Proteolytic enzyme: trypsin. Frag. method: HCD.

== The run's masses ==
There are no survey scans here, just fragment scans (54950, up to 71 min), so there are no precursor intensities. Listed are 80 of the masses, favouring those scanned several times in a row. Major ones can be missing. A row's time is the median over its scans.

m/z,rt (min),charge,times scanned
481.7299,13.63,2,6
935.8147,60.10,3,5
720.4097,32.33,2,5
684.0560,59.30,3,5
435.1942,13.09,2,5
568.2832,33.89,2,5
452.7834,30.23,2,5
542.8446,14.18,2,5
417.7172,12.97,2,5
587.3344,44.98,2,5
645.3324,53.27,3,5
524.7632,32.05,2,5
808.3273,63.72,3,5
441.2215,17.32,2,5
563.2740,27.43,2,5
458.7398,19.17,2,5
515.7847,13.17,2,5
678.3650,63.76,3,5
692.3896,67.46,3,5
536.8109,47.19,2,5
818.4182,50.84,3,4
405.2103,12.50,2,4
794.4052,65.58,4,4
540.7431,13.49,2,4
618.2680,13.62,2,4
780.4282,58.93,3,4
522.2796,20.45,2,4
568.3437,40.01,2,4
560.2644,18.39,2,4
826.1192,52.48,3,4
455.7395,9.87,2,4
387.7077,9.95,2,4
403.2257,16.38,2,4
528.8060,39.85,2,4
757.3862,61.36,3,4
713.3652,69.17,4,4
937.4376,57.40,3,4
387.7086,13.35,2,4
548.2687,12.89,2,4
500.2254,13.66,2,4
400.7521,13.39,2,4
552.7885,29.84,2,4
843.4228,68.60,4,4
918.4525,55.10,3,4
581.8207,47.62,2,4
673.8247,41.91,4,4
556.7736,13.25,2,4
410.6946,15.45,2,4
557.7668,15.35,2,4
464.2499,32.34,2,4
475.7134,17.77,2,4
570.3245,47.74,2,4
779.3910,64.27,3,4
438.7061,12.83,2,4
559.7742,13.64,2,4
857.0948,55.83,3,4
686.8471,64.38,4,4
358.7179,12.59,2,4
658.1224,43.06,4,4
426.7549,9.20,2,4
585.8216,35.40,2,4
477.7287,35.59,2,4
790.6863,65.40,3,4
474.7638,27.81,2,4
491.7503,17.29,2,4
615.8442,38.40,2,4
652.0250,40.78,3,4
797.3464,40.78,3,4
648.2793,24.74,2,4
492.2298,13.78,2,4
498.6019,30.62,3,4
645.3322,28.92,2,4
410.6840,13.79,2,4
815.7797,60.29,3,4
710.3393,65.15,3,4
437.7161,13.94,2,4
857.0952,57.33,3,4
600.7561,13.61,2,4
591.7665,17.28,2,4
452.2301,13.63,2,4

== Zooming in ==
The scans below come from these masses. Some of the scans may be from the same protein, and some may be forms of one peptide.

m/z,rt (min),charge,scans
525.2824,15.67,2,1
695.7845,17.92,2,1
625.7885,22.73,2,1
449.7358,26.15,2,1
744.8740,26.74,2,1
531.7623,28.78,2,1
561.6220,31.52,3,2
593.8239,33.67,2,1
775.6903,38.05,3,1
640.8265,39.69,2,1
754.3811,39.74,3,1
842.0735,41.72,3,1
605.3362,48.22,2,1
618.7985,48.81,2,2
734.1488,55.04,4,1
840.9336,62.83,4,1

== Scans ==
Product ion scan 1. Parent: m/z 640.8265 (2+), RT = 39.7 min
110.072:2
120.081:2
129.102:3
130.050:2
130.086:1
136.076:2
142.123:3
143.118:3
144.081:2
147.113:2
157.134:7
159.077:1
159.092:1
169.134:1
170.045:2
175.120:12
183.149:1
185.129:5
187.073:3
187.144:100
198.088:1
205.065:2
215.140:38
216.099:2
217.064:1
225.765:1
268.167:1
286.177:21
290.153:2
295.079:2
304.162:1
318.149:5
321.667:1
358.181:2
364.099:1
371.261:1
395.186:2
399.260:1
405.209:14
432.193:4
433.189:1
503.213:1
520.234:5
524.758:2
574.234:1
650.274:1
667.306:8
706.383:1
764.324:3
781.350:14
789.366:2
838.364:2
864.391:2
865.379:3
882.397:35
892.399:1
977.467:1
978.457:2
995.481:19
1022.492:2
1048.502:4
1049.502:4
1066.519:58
Rank 1: TIALTNFDTER, probability 0.99
Assignments:
y1+	175.120
y2+	304.162
y3+	405.209
y4+	520.234
y5+	667.306
y6+	781.350
y7+	882.397
y8+	995.481
y9+	1066.519
b2+	215.140
b3+	286.177
b4+	399.260
y4-NH3+	503.213
y5-NH3+	650.274
y6-NH3+	764.324
y7-H2O+	864.391
y7-NH3++	433.189
y8-H2O+	977.467
y8-NH3+	978.457
y9-H2O+	1048.502
y9-H2O++	524.758
b3-H2O+	268.167
a2+	187.144
internal IA-CO	157.134
internal IA	185.129
internal TN-H2O	198.088
internal TN	216.099
F immonium	120.081
y9-H2O+ iso1	1049.502

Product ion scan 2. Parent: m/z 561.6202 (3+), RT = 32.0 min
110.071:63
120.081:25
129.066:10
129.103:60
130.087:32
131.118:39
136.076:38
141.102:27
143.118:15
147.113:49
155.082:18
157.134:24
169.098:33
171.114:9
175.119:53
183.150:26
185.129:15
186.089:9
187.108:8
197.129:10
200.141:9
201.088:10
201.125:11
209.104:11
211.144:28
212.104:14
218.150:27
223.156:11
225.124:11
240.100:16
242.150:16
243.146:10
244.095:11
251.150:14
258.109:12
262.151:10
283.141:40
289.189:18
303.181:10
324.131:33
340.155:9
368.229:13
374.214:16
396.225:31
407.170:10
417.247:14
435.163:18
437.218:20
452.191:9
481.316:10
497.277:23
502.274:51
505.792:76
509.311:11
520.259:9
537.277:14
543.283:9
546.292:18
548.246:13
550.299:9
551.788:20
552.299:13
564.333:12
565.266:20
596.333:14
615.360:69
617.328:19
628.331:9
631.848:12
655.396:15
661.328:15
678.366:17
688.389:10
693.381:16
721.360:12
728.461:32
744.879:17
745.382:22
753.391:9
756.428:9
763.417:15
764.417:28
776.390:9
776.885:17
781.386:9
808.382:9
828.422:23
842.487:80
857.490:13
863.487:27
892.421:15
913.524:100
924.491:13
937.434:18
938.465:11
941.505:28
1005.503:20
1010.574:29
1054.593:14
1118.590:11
Rank 1: IQDAHLLM[Oxidation]QAEQAAK, probability 0.65; else LQDAHLLM[Oxidation]QAEQAAK, probability 0.30
Assignments under the best match:
y1+	147.113
y2+	218.150
y3+	289.189
y4+	417.247
y5+	546.292
y6+	617.328
y7+	745.382
y8+	892.421
y9+	1005.503
y10+	1118.590
y11++	628.331
y13++	721.360
b2+	242.150
b5++	283.141
b6+	678.366
b7++	396.225
y1-H2O+	129.103
y1-NH3+	130.087
y2-H2O+	200.141
y2-NH3+	201.125
y8-CH4SO+	828.422
y9-CH4SO+	941.505
y10-CH4SO+	1054.593
y11-CH4SO++	596.333
y14-H2O++	776.390
y14-NH3++	776.885
b2-NH3+	225.124
b3-NH3+	340.155
b5-NH3+	548.246
b6-NH3+	661.328
internal DAH	324.131
internal LLM[Oxidation]	374.214
internal DAHL	437.218
internal QDAH	452.191
internal LLM[Oxidation]Q	502.274
H immonium	110.071

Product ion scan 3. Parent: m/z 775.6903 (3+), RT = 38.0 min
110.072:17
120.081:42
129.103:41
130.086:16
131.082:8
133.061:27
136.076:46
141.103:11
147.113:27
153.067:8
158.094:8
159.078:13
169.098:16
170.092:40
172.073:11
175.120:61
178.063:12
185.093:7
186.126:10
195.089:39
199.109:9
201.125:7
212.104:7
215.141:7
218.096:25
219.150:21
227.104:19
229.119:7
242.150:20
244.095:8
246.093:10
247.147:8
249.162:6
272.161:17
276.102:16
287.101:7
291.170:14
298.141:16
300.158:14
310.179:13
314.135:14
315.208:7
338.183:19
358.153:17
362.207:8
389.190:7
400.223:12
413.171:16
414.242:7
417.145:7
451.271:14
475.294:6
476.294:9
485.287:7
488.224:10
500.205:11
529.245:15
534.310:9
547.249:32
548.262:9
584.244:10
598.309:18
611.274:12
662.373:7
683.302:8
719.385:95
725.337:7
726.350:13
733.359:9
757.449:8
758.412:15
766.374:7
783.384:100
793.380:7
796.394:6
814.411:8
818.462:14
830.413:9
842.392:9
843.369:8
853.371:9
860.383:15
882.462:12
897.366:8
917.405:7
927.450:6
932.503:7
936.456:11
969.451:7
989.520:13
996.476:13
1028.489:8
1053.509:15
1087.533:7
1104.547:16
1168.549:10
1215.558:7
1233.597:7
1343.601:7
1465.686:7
Rank 1: SAIQM[Oxidation]PESPAEDGNVGQM[Oxidation]LYR, probability 0.99
Assignments:
y1+	175.120
y2+	338.183
y3+	451.271
y4+	598.309
y5+	726.350
y6+	783.384
y7+	882.462
y8+	996.476
y9+	1053.509
y10+	1168.549
y13+	1465.686
b2+	159.078
b3+	272.161
b4+	400.223
b5+	547.249
b8+	860.383
b10+	1028.489
y1-NH3+	158.094
y6-CH4SO+	719.385
y8-CH4SO+	932.503
y9-CH4SO+	989.520
y10-CH4SO+	1104.547
y11-CH4SO+	1233.597
b5-H2O+	529.245
b8-NH3+	843.369
a2+	131.082
internal DGN	287.101
internal PAE	298.141
internal PES	314.135
internal PAED	413.171
Y immonium	136.076

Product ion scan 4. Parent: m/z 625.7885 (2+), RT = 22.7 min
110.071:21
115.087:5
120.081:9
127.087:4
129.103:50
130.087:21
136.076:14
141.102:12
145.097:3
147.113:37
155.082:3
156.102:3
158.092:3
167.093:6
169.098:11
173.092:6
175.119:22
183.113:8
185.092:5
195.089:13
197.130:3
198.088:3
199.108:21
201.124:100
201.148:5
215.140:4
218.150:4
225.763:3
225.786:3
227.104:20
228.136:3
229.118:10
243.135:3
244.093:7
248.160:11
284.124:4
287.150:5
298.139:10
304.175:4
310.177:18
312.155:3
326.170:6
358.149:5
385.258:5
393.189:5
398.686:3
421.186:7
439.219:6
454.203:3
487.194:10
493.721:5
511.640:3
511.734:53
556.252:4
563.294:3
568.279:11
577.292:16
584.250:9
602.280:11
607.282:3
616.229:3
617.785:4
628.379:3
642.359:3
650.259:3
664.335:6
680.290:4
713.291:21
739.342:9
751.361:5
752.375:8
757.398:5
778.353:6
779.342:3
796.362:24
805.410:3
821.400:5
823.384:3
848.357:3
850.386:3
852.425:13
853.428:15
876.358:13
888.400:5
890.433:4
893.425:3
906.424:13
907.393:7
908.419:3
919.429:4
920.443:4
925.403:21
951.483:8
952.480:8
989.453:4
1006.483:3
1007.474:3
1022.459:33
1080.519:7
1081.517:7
Rank 1: DLPEGHYEYK, probability 0.99
Assignments:
y1+	147.113
y2+	310.177
y3+	439.219
y4+	602.280
y5+	739.342
y6+	796.362
y6++	398.686
y7+	925.403
y8+	1022.459
y8++	511.734
y9++	568.279
b2+	229.118
b3+	326.170
y1-H2O+	129.103
y1-NH3+	130.087
y6-H2O+	778.353
y6-NH3+	779.342
y7-H2O+	907.393
y7-H2O++	454.203
a2+	201.124
internal GH-CO	167.093
internal GH	195.089
internal PE-CO	199.108
internal PE	227.104
internal PEG	284.124
internal GHY	358.149
internal PEGH	421.186
internal EGHY	487.194
internal PEGHY	584.250
internal PEGHYE	713.291
H immonium	110.071
Y immonium	136.076

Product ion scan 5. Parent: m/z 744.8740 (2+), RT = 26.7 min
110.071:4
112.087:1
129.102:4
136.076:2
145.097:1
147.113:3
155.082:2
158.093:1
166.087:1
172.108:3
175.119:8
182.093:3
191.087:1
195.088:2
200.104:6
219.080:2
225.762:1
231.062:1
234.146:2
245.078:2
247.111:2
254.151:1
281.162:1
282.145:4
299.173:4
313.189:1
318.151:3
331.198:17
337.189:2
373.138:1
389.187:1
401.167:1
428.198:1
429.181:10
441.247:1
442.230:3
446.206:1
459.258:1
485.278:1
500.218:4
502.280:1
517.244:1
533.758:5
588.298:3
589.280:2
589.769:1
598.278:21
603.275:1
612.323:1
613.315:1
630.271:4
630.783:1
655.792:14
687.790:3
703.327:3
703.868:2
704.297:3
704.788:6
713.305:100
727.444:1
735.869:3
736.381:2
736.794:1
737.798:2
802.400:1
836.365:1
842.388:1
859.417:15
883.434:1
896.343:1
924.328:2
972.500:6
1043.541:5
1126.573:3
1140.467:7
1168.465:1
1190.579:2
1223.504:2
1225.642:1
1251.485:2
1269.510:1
Rank 1: QAVM[Oxidation]AIGVDEQPSK, probability 0.99
Assignments:
y1+	147.113
y2+	234.146
y3+	331.198
y4+	459.258
y5+	588.298
y6+	703.327
y7+	802.400
y8+	859.417
y9+	972.500
y10+	1043.541
y11+	1190.579
b2+	200.104
b3+	299.173
b4+	446.206
b5+	517.244
y1-H2O+	129.102
y3-H2O+	313.189
y4-H2O+	441.247
y4-NH3+	442.230
y8-NH3+	842.388
y11-CH4SO+	1126.573
y12-CH4SO+	1225.642
b2-H2O+	182.093
b3-H2O+	281.162
b3-NH3+	282.145
b4-H2O+	428.198
b4-NH3+	429.181
b5-NH3+	500.218
b6-H2O+	612.323
b9-H2O+	883.434
a2+	172.108
precursor-H2O++	735.869
internal AVM[Oxidation]	318.151
internal DEQ	373.138
internal AVM[Oxidation]A	389.187
internal GVDE	401.167

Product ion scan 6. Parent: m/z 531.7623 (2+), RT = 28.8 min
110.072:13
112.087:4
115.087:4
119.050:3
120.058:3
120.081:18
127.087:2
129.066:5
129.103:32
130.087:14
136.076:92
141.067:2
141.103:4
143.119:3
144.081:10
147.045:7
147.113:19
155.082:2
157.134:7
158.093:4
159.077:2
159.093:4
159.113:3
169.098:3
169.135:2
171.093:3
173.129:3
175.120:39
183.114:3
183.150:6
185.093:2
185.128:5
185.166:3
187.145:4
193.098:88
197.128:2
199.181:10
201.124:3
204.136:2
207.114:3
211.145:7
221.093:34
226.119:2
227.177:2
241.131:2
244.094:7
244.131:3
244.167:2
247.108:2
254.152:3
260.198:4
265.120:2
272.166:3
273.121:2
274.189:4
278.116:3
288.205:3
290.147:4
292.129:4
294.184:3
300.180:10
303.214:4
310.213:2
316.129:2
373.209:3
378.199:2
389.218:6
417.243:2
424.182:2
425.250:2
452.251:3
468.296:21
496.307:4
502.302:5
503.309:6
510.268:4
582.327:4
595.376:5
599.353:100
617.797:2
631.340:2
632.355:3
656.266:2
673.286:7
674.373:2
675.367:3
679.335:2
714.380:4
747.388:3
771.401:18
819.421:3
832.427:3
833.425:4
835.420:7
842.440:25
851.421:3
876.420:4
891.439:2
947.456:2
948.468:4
Rank 1: GYAGDPLVDR, probability 0.99
Assignments:
y1+	175.120
y2+	290.147
y3+	389.218
y4+	502.302
y5+	599.353
y5++	300.180
y6+	714.380
y7+	771.401
y8+	842.440
b2+	221.093
b3+	292.129
y1-NH3+	158.093
y2-NH3+	273.121
y5-NH3+	582.327
a2+	193.098
internal AG	129.066
internal PL-CO	183.150
internal PL	211.145
internal AGD	244.094
internal PLV	310.213
R-NH3 immonium	112.087
Y immonium	136.076

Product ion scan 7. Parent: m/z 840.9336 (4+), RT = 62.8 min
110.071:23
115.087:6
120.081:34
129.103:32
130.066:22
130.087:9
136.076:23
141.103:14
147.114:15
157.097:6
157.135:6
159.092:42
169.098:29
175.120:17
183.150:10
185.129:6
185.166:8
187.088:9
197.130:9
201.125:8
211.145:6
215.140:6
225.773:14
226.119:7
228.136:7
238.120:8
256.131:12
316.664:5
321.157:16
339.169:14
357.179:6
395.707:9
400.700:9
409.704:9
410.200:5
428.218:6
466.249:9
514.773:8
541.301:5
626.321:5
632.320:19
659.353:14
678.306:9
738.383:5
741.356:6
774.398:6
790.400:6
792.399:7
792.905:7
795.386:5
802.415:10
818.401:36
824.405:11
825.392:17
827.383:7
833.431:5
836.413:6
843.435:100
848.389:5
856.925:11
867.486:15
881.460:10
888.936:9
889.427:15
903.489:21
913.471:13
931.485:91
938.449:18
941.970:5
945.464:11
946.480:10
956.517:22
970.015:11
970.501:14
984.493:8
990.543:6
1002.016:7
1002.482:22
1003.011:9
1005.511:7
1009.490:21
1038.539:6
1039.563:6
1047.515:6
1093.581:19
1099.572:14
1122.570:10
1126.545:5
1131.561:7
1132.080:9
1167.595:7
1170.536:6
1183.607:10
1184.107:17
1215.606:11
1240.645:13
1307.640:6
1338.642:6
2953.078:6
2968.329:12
Rank 1: RVM[Oxidation]QTWLPASTALLEMM[Oxidation]IYHLPSPSTAQR, probability 0.50; else RVM[Oxidation]QTWLPASTALLEM[Oxidation]MIYHLPSPSTAQR, probability 0.40
Assignments under the best match:
y1+	175.120
y6+	659.353
y8+	843.435
y9+	956.517
y10+	1093.581
y14++	824.405
y15++	888.936
y16++	945.464
y17++	1002.016
y20++	1131.561
y22++	1215.606
b5+	632.320
b5++	316.664
b6+	818.401
b6++	409.704
b7+	931.485
b7++	466.249
b8++	514.773
b9+	1099.572
y15-CH4SO++	856.925
y17-CH4SO++	970.015
y20-H2O++	1122.570
b2-NH3++	120.081
b6-H2O++	400.700
b7-CH4SO+	867.486
b7-H2O+	913.471
a6+	790.400
a7+	903.489
internal PA-CO	141.103
internal AL-CO	157.135
internal PA	169.098
internal LP-CO	183.150
internal AL	185.129
internal LP	211.145
internal PAS-H2O	238.120
internal PAS	256.131
internal PAST	357.179
internal PASTA	428.218
internal PASTAL	541.301
H immonium	110.071
Y immonium	136.076
W immonium	159.092

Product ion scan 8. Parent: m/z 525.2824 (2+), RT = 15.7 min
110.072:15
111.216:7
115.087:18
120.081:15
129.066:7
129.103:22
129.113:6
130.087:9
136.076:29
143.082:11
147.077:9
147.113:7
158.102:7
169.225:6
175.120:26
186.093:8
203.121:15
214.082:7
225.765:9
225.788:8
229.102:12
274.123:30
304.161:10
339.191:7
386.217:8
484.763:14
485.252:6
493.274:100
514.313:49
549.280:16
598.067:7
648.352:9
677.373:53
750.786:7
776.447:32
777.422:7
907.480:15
Rank 1: AAMVYPNRK, probability 0.90
Assignments:
y1+	147.113
y4+	514.313
y5+	677.373
y5++	339.191
y6+	776.447
y7+	907.480
b2+	143.082
b3+	274.123
y1-H2O+	129.103
y1-NH3+	130.087
a2+	115.087
R immonium	129.113
Y immonium	136.076

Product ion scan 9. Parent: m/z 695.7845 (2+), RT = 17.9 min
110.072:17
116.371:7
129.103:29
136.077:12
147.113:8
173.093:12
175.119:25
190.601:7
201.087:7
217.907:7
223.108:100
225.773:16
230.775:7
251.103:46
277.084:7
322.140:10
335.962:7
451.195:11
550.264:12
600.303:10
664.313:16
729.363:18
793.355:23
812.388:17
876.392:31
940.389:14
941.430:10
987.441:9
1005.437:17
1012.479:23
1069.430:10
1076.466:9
Rank 1: SYAEM[Oxidation]ENVM[Oxidation]ER, probability 0.99
Assignments:
y1+	175.119
y3+	451.195
y4+	550.264
y5+	664.313
y6+	793.355
y8+	1069.430
b2+	251.103
b3+	322.140
b8+	940.389
y7-CH4SO+	876.392
y8-CH4SO+	1005.437
y9-CH4SO+	1076.466
a2+	223.108
internal AE-CO	173.093
internal AE	201.087
internal EM[Oxidation]	277.084
Y immonium	136.077

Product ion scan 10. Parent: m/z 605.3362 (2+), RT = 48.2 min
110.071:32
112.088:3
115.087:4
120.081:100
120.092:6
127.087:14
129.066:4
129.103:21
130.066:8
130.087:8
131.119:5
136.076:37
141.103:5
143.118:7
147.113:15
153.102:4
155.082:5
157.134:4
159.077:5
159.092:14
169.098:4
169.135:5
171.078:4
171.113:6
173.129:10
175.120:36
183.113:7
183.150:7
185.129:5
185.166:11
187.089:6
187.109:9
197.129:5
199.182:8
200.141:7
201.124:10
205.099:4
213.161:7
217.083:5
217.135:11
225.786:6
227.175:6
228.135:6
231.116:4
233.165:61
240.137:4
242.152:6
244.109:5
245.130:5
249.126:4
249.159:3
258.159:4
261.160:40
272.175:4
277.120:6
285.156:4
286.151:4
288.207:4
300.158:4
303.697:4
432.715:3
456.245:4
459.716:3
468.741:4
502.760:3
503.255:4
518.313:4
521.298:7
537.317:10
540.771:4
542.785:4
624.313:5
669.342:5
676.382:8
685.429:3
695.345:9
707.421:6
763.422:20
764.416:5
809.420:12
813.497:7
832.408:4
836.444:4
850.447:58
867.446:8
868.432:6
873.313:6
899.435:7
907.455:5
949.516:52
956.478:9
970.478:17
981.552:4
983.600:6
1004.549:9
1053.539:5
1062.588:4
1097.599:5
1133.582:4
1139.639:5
Rank 1: FLVSSASMVLR, probability 0.99
Assignments:
y1+	175.120
y2+	288.207
y4+	518.313
y6+	676.382
y7+	763.422
y8+	850.447
y9+	949.516
b2+	261.160
a2+	233.165
R-NH3 immonium	112.088
F immonium	120.081

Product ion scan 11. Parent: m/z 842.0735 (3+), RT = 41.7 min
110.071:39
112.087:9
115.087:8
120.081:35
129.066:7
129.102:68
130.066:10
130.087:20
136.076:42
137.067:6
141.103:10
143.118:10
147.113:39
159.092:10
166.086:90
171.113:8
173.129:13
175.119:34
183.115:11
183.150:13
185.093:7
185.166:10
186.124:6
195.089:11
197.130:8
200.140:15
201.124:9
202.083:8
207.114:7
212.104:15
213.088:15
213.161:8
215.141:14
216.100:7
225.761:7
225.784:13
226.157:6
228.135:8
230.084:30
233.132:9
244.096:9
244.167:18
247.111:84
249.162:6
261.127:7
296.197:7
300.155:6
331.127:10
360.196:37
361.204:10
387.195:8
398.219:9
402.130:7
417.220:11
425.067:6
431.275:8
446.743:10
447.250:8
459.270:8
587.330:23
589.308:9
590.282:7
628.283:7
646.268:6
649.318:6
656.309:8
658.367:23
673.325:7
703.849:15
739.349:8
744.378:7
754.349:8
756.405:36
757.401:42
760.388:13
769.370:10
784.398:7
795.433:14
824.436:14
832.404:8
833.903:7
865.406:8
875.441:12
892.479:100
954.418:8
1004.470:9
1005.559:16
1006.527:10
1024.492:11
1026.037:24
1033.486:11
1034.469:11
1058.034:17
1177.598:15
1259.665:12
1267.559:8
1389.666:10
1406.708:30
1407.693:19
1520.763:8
Rank 1: VM[Oxidation]IVDTSNEIGGDGDIPHAGIGNAR, probability 0.98
Assignments:
y1+	175.119
y4+	417.220
y6+	587.330
y7+	658.367
y8+	795.433
y8++	398.219
y9+	892.479
y9++	446.743
y10+	1005.559
y12+	1177.598
y12++	589.308
y15++	703.849
y16++	760.388
y21++	1033.486
b2+	247.111
b3+	360.196
b4+	459.270
y9-NH3+	875.441
y15-NH3+	1389.666
y21-H2O++	1024.492
b2-CH4SO+	183.115
b3-CH4SO+	296.197
internal IGG	228.135
internal EIG	300.155
internal SNE	331.127
H immonium	110.071
R-NH3 immonium	112.087

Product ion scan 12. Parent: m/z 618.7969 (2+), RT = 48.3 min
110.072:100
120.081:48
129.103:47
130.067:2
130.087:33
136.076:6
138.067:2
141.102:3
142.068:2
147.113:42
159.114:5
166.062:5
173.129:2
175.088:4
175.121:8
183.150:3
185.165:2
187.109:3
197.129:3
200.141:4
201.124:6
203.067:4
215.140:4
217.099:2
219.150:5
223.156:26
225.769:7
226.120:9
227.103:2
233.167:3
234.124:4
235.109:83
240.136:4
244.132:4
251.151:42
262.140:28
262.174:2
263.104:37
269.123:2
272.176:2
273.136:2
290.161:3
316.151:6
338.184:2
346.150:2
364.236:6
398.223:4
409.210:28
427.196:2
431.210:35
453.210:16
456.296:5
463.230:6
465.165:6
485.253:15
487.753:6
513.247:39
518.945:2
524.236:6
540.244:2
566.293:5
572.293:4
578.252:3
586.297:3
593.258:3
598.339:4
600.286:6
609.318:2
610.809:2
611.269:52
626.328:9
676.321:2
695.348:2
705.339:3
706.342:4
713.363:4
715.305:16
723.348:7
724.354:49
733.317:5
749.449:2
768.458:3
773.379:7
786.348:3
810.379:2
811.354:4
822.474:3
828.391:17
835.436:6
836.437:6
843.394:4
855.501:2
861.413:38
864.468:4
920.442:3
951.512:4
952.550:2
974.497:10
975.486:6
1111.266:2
Rank 1: DFLHISDFDK, probability 0.99
Assignments:
y1+	147.113
y2+	262.140
y3+	409.210
y4+	524.236
y5+	611.269
y6+	724.354
y7+	861.413
y7++	431.210
y8+	974.497
y8++	487.753
b2+	263.104
b4+	513.247
b5+	626.328
b6+	713.363
b7+	828.391
y1-H2O+	129.103
y1-NH3+	130.087
y2-H2O+	244.132
y5-H2O+	593.258
y6-H2O+	706.342
y7-H2O+	843.394
b6-H2O+	695.348
b7-H2O+	810.379
a2+	235.109
a4+	485.253
a5+	598.339
internal IS-CO	173.129
internal IS	201.124
internal SD	203.067
internal LH-CO	223.156
internal LH	251.151
internal ISD	316.151
internal HIS	338.184
internal LHI	364.236
internal FLH	398.223
internal HISD	453.210
internal SDFD	465.165
H immonium	110.072
F immonium	120.081

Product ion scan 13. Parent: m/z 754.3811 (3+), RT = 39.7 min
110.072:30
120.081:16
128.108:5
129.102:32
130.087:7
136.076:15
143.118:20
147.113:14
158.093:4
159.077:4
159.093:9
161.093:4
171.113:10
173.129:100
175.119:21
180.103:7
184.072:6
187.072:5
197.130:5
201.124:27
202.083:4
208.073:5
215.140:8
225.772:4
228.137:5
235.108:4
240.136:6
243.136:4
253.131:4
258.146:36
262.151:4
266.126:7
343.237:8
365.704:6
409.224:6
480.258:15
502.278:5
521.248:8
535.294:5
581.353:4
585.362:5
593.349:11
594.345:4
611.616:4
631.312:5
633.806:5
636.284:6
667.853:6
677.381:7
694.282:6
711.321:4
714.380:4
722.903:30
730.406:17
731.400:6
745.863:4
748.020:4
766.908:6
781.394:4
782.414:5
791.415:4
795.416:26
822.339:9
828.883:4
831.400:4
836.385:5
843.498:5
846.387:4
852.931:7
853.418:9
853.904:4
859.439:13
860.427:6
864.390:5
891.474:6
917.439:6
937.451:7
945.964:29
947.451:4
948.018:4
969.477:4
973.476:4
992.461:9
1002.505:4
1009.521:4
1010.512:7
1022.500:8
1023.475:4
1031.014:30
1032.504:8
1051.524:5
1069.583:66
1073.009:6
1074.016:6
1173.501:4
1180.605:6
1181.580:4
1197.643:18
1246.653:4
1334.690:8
Rank 1: SIGLGEDGPTHQPIEHLASFR, probability 0.99
Assignments:
y1+	175.119
y3+	409.224
y4+	480.258
y5+	593.349
y6+	730.406
y6++	365.704
y7+	859.439
y9+	1069.583
y9++	535.294
y10+	1197.643
y11+	1334.690
y11++	667.853
y13++	766.908
y14++	795.416
y15++	852.931
y16++	917.439
y17++	945.964
y18++	1002.505
y19++	1031.014
b2+	201.124
b3+	258.146
y1-NH3+	158.093
y10-NH3+	1180.605
y17-NH3++	937.451
y19-NH3++	1022.500
b3-H2O+	240.136
a2+	173.129
internal IG-CO	143.118
internal AS	159.077
internal IG	171.113
internal GE	187.072
internal IE-CO	215.140
internal GLG	228.137
internal SF	235.108
internal IE	243.136
internal HQ	266.126
H immonium	110.072
F immonium	120.081

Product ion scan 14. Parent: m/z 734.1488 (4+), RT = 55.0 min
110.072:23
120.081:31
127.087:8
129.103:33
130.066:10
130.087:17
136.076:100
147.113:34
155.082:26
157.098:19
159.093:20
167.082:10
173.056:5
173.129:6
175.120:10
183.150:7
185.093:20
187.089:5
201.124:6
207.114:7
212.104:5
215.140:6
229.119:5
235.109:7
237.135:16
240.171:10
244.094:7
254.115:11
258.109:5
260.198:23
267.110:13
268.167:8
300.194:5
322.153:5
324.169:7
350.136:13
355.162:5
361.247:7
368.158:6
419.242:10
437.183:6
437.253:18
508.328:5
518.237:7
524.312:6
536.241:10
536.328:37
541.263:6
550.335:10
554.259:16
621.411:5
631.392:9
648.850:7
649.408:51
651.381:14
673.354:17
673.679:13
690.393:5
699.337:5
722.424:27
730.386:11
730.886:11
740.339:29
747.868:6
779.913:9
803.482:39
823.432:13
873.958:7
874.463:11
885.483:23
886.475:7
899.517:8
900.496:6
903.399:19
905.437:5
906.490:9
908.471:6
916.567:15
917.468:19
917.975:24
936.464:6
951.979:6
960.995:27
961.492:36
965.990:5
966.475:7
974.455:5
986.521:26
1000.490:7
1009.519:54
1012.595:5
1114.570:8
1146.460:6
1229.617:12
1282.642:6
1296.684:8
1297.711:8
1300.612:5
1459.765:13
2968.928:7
Rank 1: VHSLVLPGLPSSTSVYFSRPGEVYTLK, probability 0.99
Assignments:
y1+	147.113
y2+	260.198
y3+	361.247
y4+	524.312
y8+	906.490
y11+	1296.684
y11++	648.850
y12+	1459.765
y12++	730.386
y13++	779.913
y14++	823.432
y15++	873.958
y16++	917.468
y17++	960.995
y18++	1009.519
y18+++	673.354
b2+	237.135
b3+	324.169
b4+	437.253
b5+	536.328
b6+	649.408
b8+	803.482
b9+	916.567
y1-H2O+	129.103
y1-NH3+	130.087
y16-H2O++	908.471
y17-H2O++	951.979
b4-H2O+	419.242
b6-H2O+	631.392
a5+	508.328
a6+	621.411
internal PG-CO	127.087
internal PG	155.082
internal PS-CO	157.098
internal PS-H2O	167.082
internal SL-CO	173.129
internal PS	185.093
internal SL	201.124
internal FS-CO	207.114
internal TL	215.140
internal EV	229.119
internal FS	235.109
internal LPG	268.167
internal SLV	300.194
H immonium	110.072
F immonium	120.081
Y immonium	136.076
y12++ iso1	730.886
y15++ iso1	874.463
y16++ iso1	917.975
y17++ iso1	961.492

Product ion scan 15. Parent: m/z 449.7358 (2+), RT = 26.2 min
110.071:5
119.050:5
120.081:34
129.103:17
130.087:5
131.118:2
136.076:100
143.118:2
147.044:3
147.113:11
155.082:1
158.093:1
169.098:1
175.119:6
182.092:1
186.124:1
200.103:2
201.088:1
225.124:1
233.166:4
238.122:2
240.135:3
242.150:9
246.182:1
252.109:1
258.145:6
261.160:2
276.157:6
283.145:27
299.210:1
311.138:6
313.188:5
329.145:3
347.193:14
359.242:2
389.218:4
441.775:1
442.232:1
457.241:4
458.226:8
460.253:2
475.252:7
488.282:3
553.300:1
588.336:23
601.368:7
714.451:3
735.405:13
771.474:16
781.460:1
Rank 1: YFLQAEK, probability 0.99
Assignments:
y1+	147.113
y2+	276.157
y3+	347.193
y4+	475.252
y5+	588.336
y6+	735.405
b2+	311.138
y1-H2O+	129.103
y1-NH3+	130.087
y2-H2O+	258.145
y4-H2O+	457.241
y4-NH3+	458.226
a2+	283.145
internal QA	200.103
internal AE	201.088
internal FL-CO	233.166
internal LQ	242.150
internal FL	261.160
internal LQA	313.188
internal QAE	329.145
internal FLQ	389.218
internal LQAE	442.232
internal FLQA	460.253
F immonium	120.081
Y immonium	136.076

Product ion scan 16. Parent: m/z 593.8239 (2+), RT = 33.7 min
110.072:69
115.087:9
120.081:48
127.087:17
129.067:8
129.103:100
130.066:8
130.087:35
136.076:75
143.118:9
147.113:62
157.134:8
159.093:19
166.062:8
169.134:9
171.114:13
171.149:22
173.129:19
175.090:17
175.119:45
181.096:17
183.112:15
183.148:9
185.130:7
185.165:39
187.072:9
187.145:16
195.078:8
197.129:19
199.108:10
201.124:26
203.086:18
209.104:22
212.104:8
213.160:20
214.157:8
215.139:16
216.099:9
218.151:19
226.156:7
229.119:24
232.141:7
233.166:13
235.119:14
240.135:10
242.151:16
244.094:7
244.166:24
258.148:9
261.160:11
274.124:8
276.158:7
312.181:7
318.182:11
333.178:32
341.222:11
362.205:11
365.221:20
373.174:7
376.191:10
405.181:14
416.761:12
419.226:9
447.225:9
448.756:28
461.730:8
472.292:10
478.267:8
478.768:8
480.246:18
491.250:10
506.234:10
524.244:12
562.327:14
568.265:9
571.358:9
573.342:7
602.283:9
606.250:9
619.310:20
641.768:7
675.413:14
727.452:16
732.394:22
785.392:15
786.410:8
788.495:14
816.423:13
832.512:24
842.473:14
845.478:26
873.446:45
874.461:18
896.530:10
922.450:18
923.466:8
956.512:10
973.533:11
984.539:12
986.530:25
Rank 1: VTLGGGELVEGR, probability 0.90
Assignments:
y1+	175.119
y2+	232.141
y5+	573.342
y8+	816.423
y9+	873.446
y10+	986.530
b2+	201.124
b2-H2O+	183.112
a2+	173.129

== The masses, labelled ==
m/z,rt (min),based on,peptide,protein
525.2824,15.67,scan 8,AAMVYPNRK,-
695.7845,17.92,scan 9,SYAEM[Oxidation]ENVM[Oxidation]ER,-
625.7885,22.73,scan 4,DLPEGHYEYK,-
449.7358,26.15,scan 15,YFLQAEK,Uncharacterized protein (A0A3B5XY55)
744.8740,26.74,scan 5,QAVM[Oxidation]AIGVDEQPSK,-
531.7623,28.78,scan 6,GYAGDPLVDR,-
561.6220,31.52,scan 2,IQDAHLLM[Oxidation]QAEQAAK (I or L uncertain),-
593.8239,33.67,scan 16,VTLGGGELVEGR,-
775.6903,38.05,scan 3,SAIQM[Oxidation]PESPAEDGNVGQM[Oxidation]LYR,-
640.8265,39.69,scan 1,TIALTNFDTER,-
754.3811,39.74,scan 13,SIGLGEDGPTHQPIEHLASFR,-
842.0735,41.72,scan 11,VM[Oxidation]IVDTSNEIGGDGDIPHAGIGNAR,-
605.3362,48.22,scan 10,FLVSSASMVLR,-
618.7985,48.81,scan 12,DFLHISDFDK,-
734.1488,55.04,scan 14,VHSLVLPGLPSSTSVYFSRPGEVYTLK,-
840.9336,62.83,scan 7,RVM[Oxidation]QTWLPASTALLEMM[Oxidation]IYHLPSPSTAQR (site uncertain),-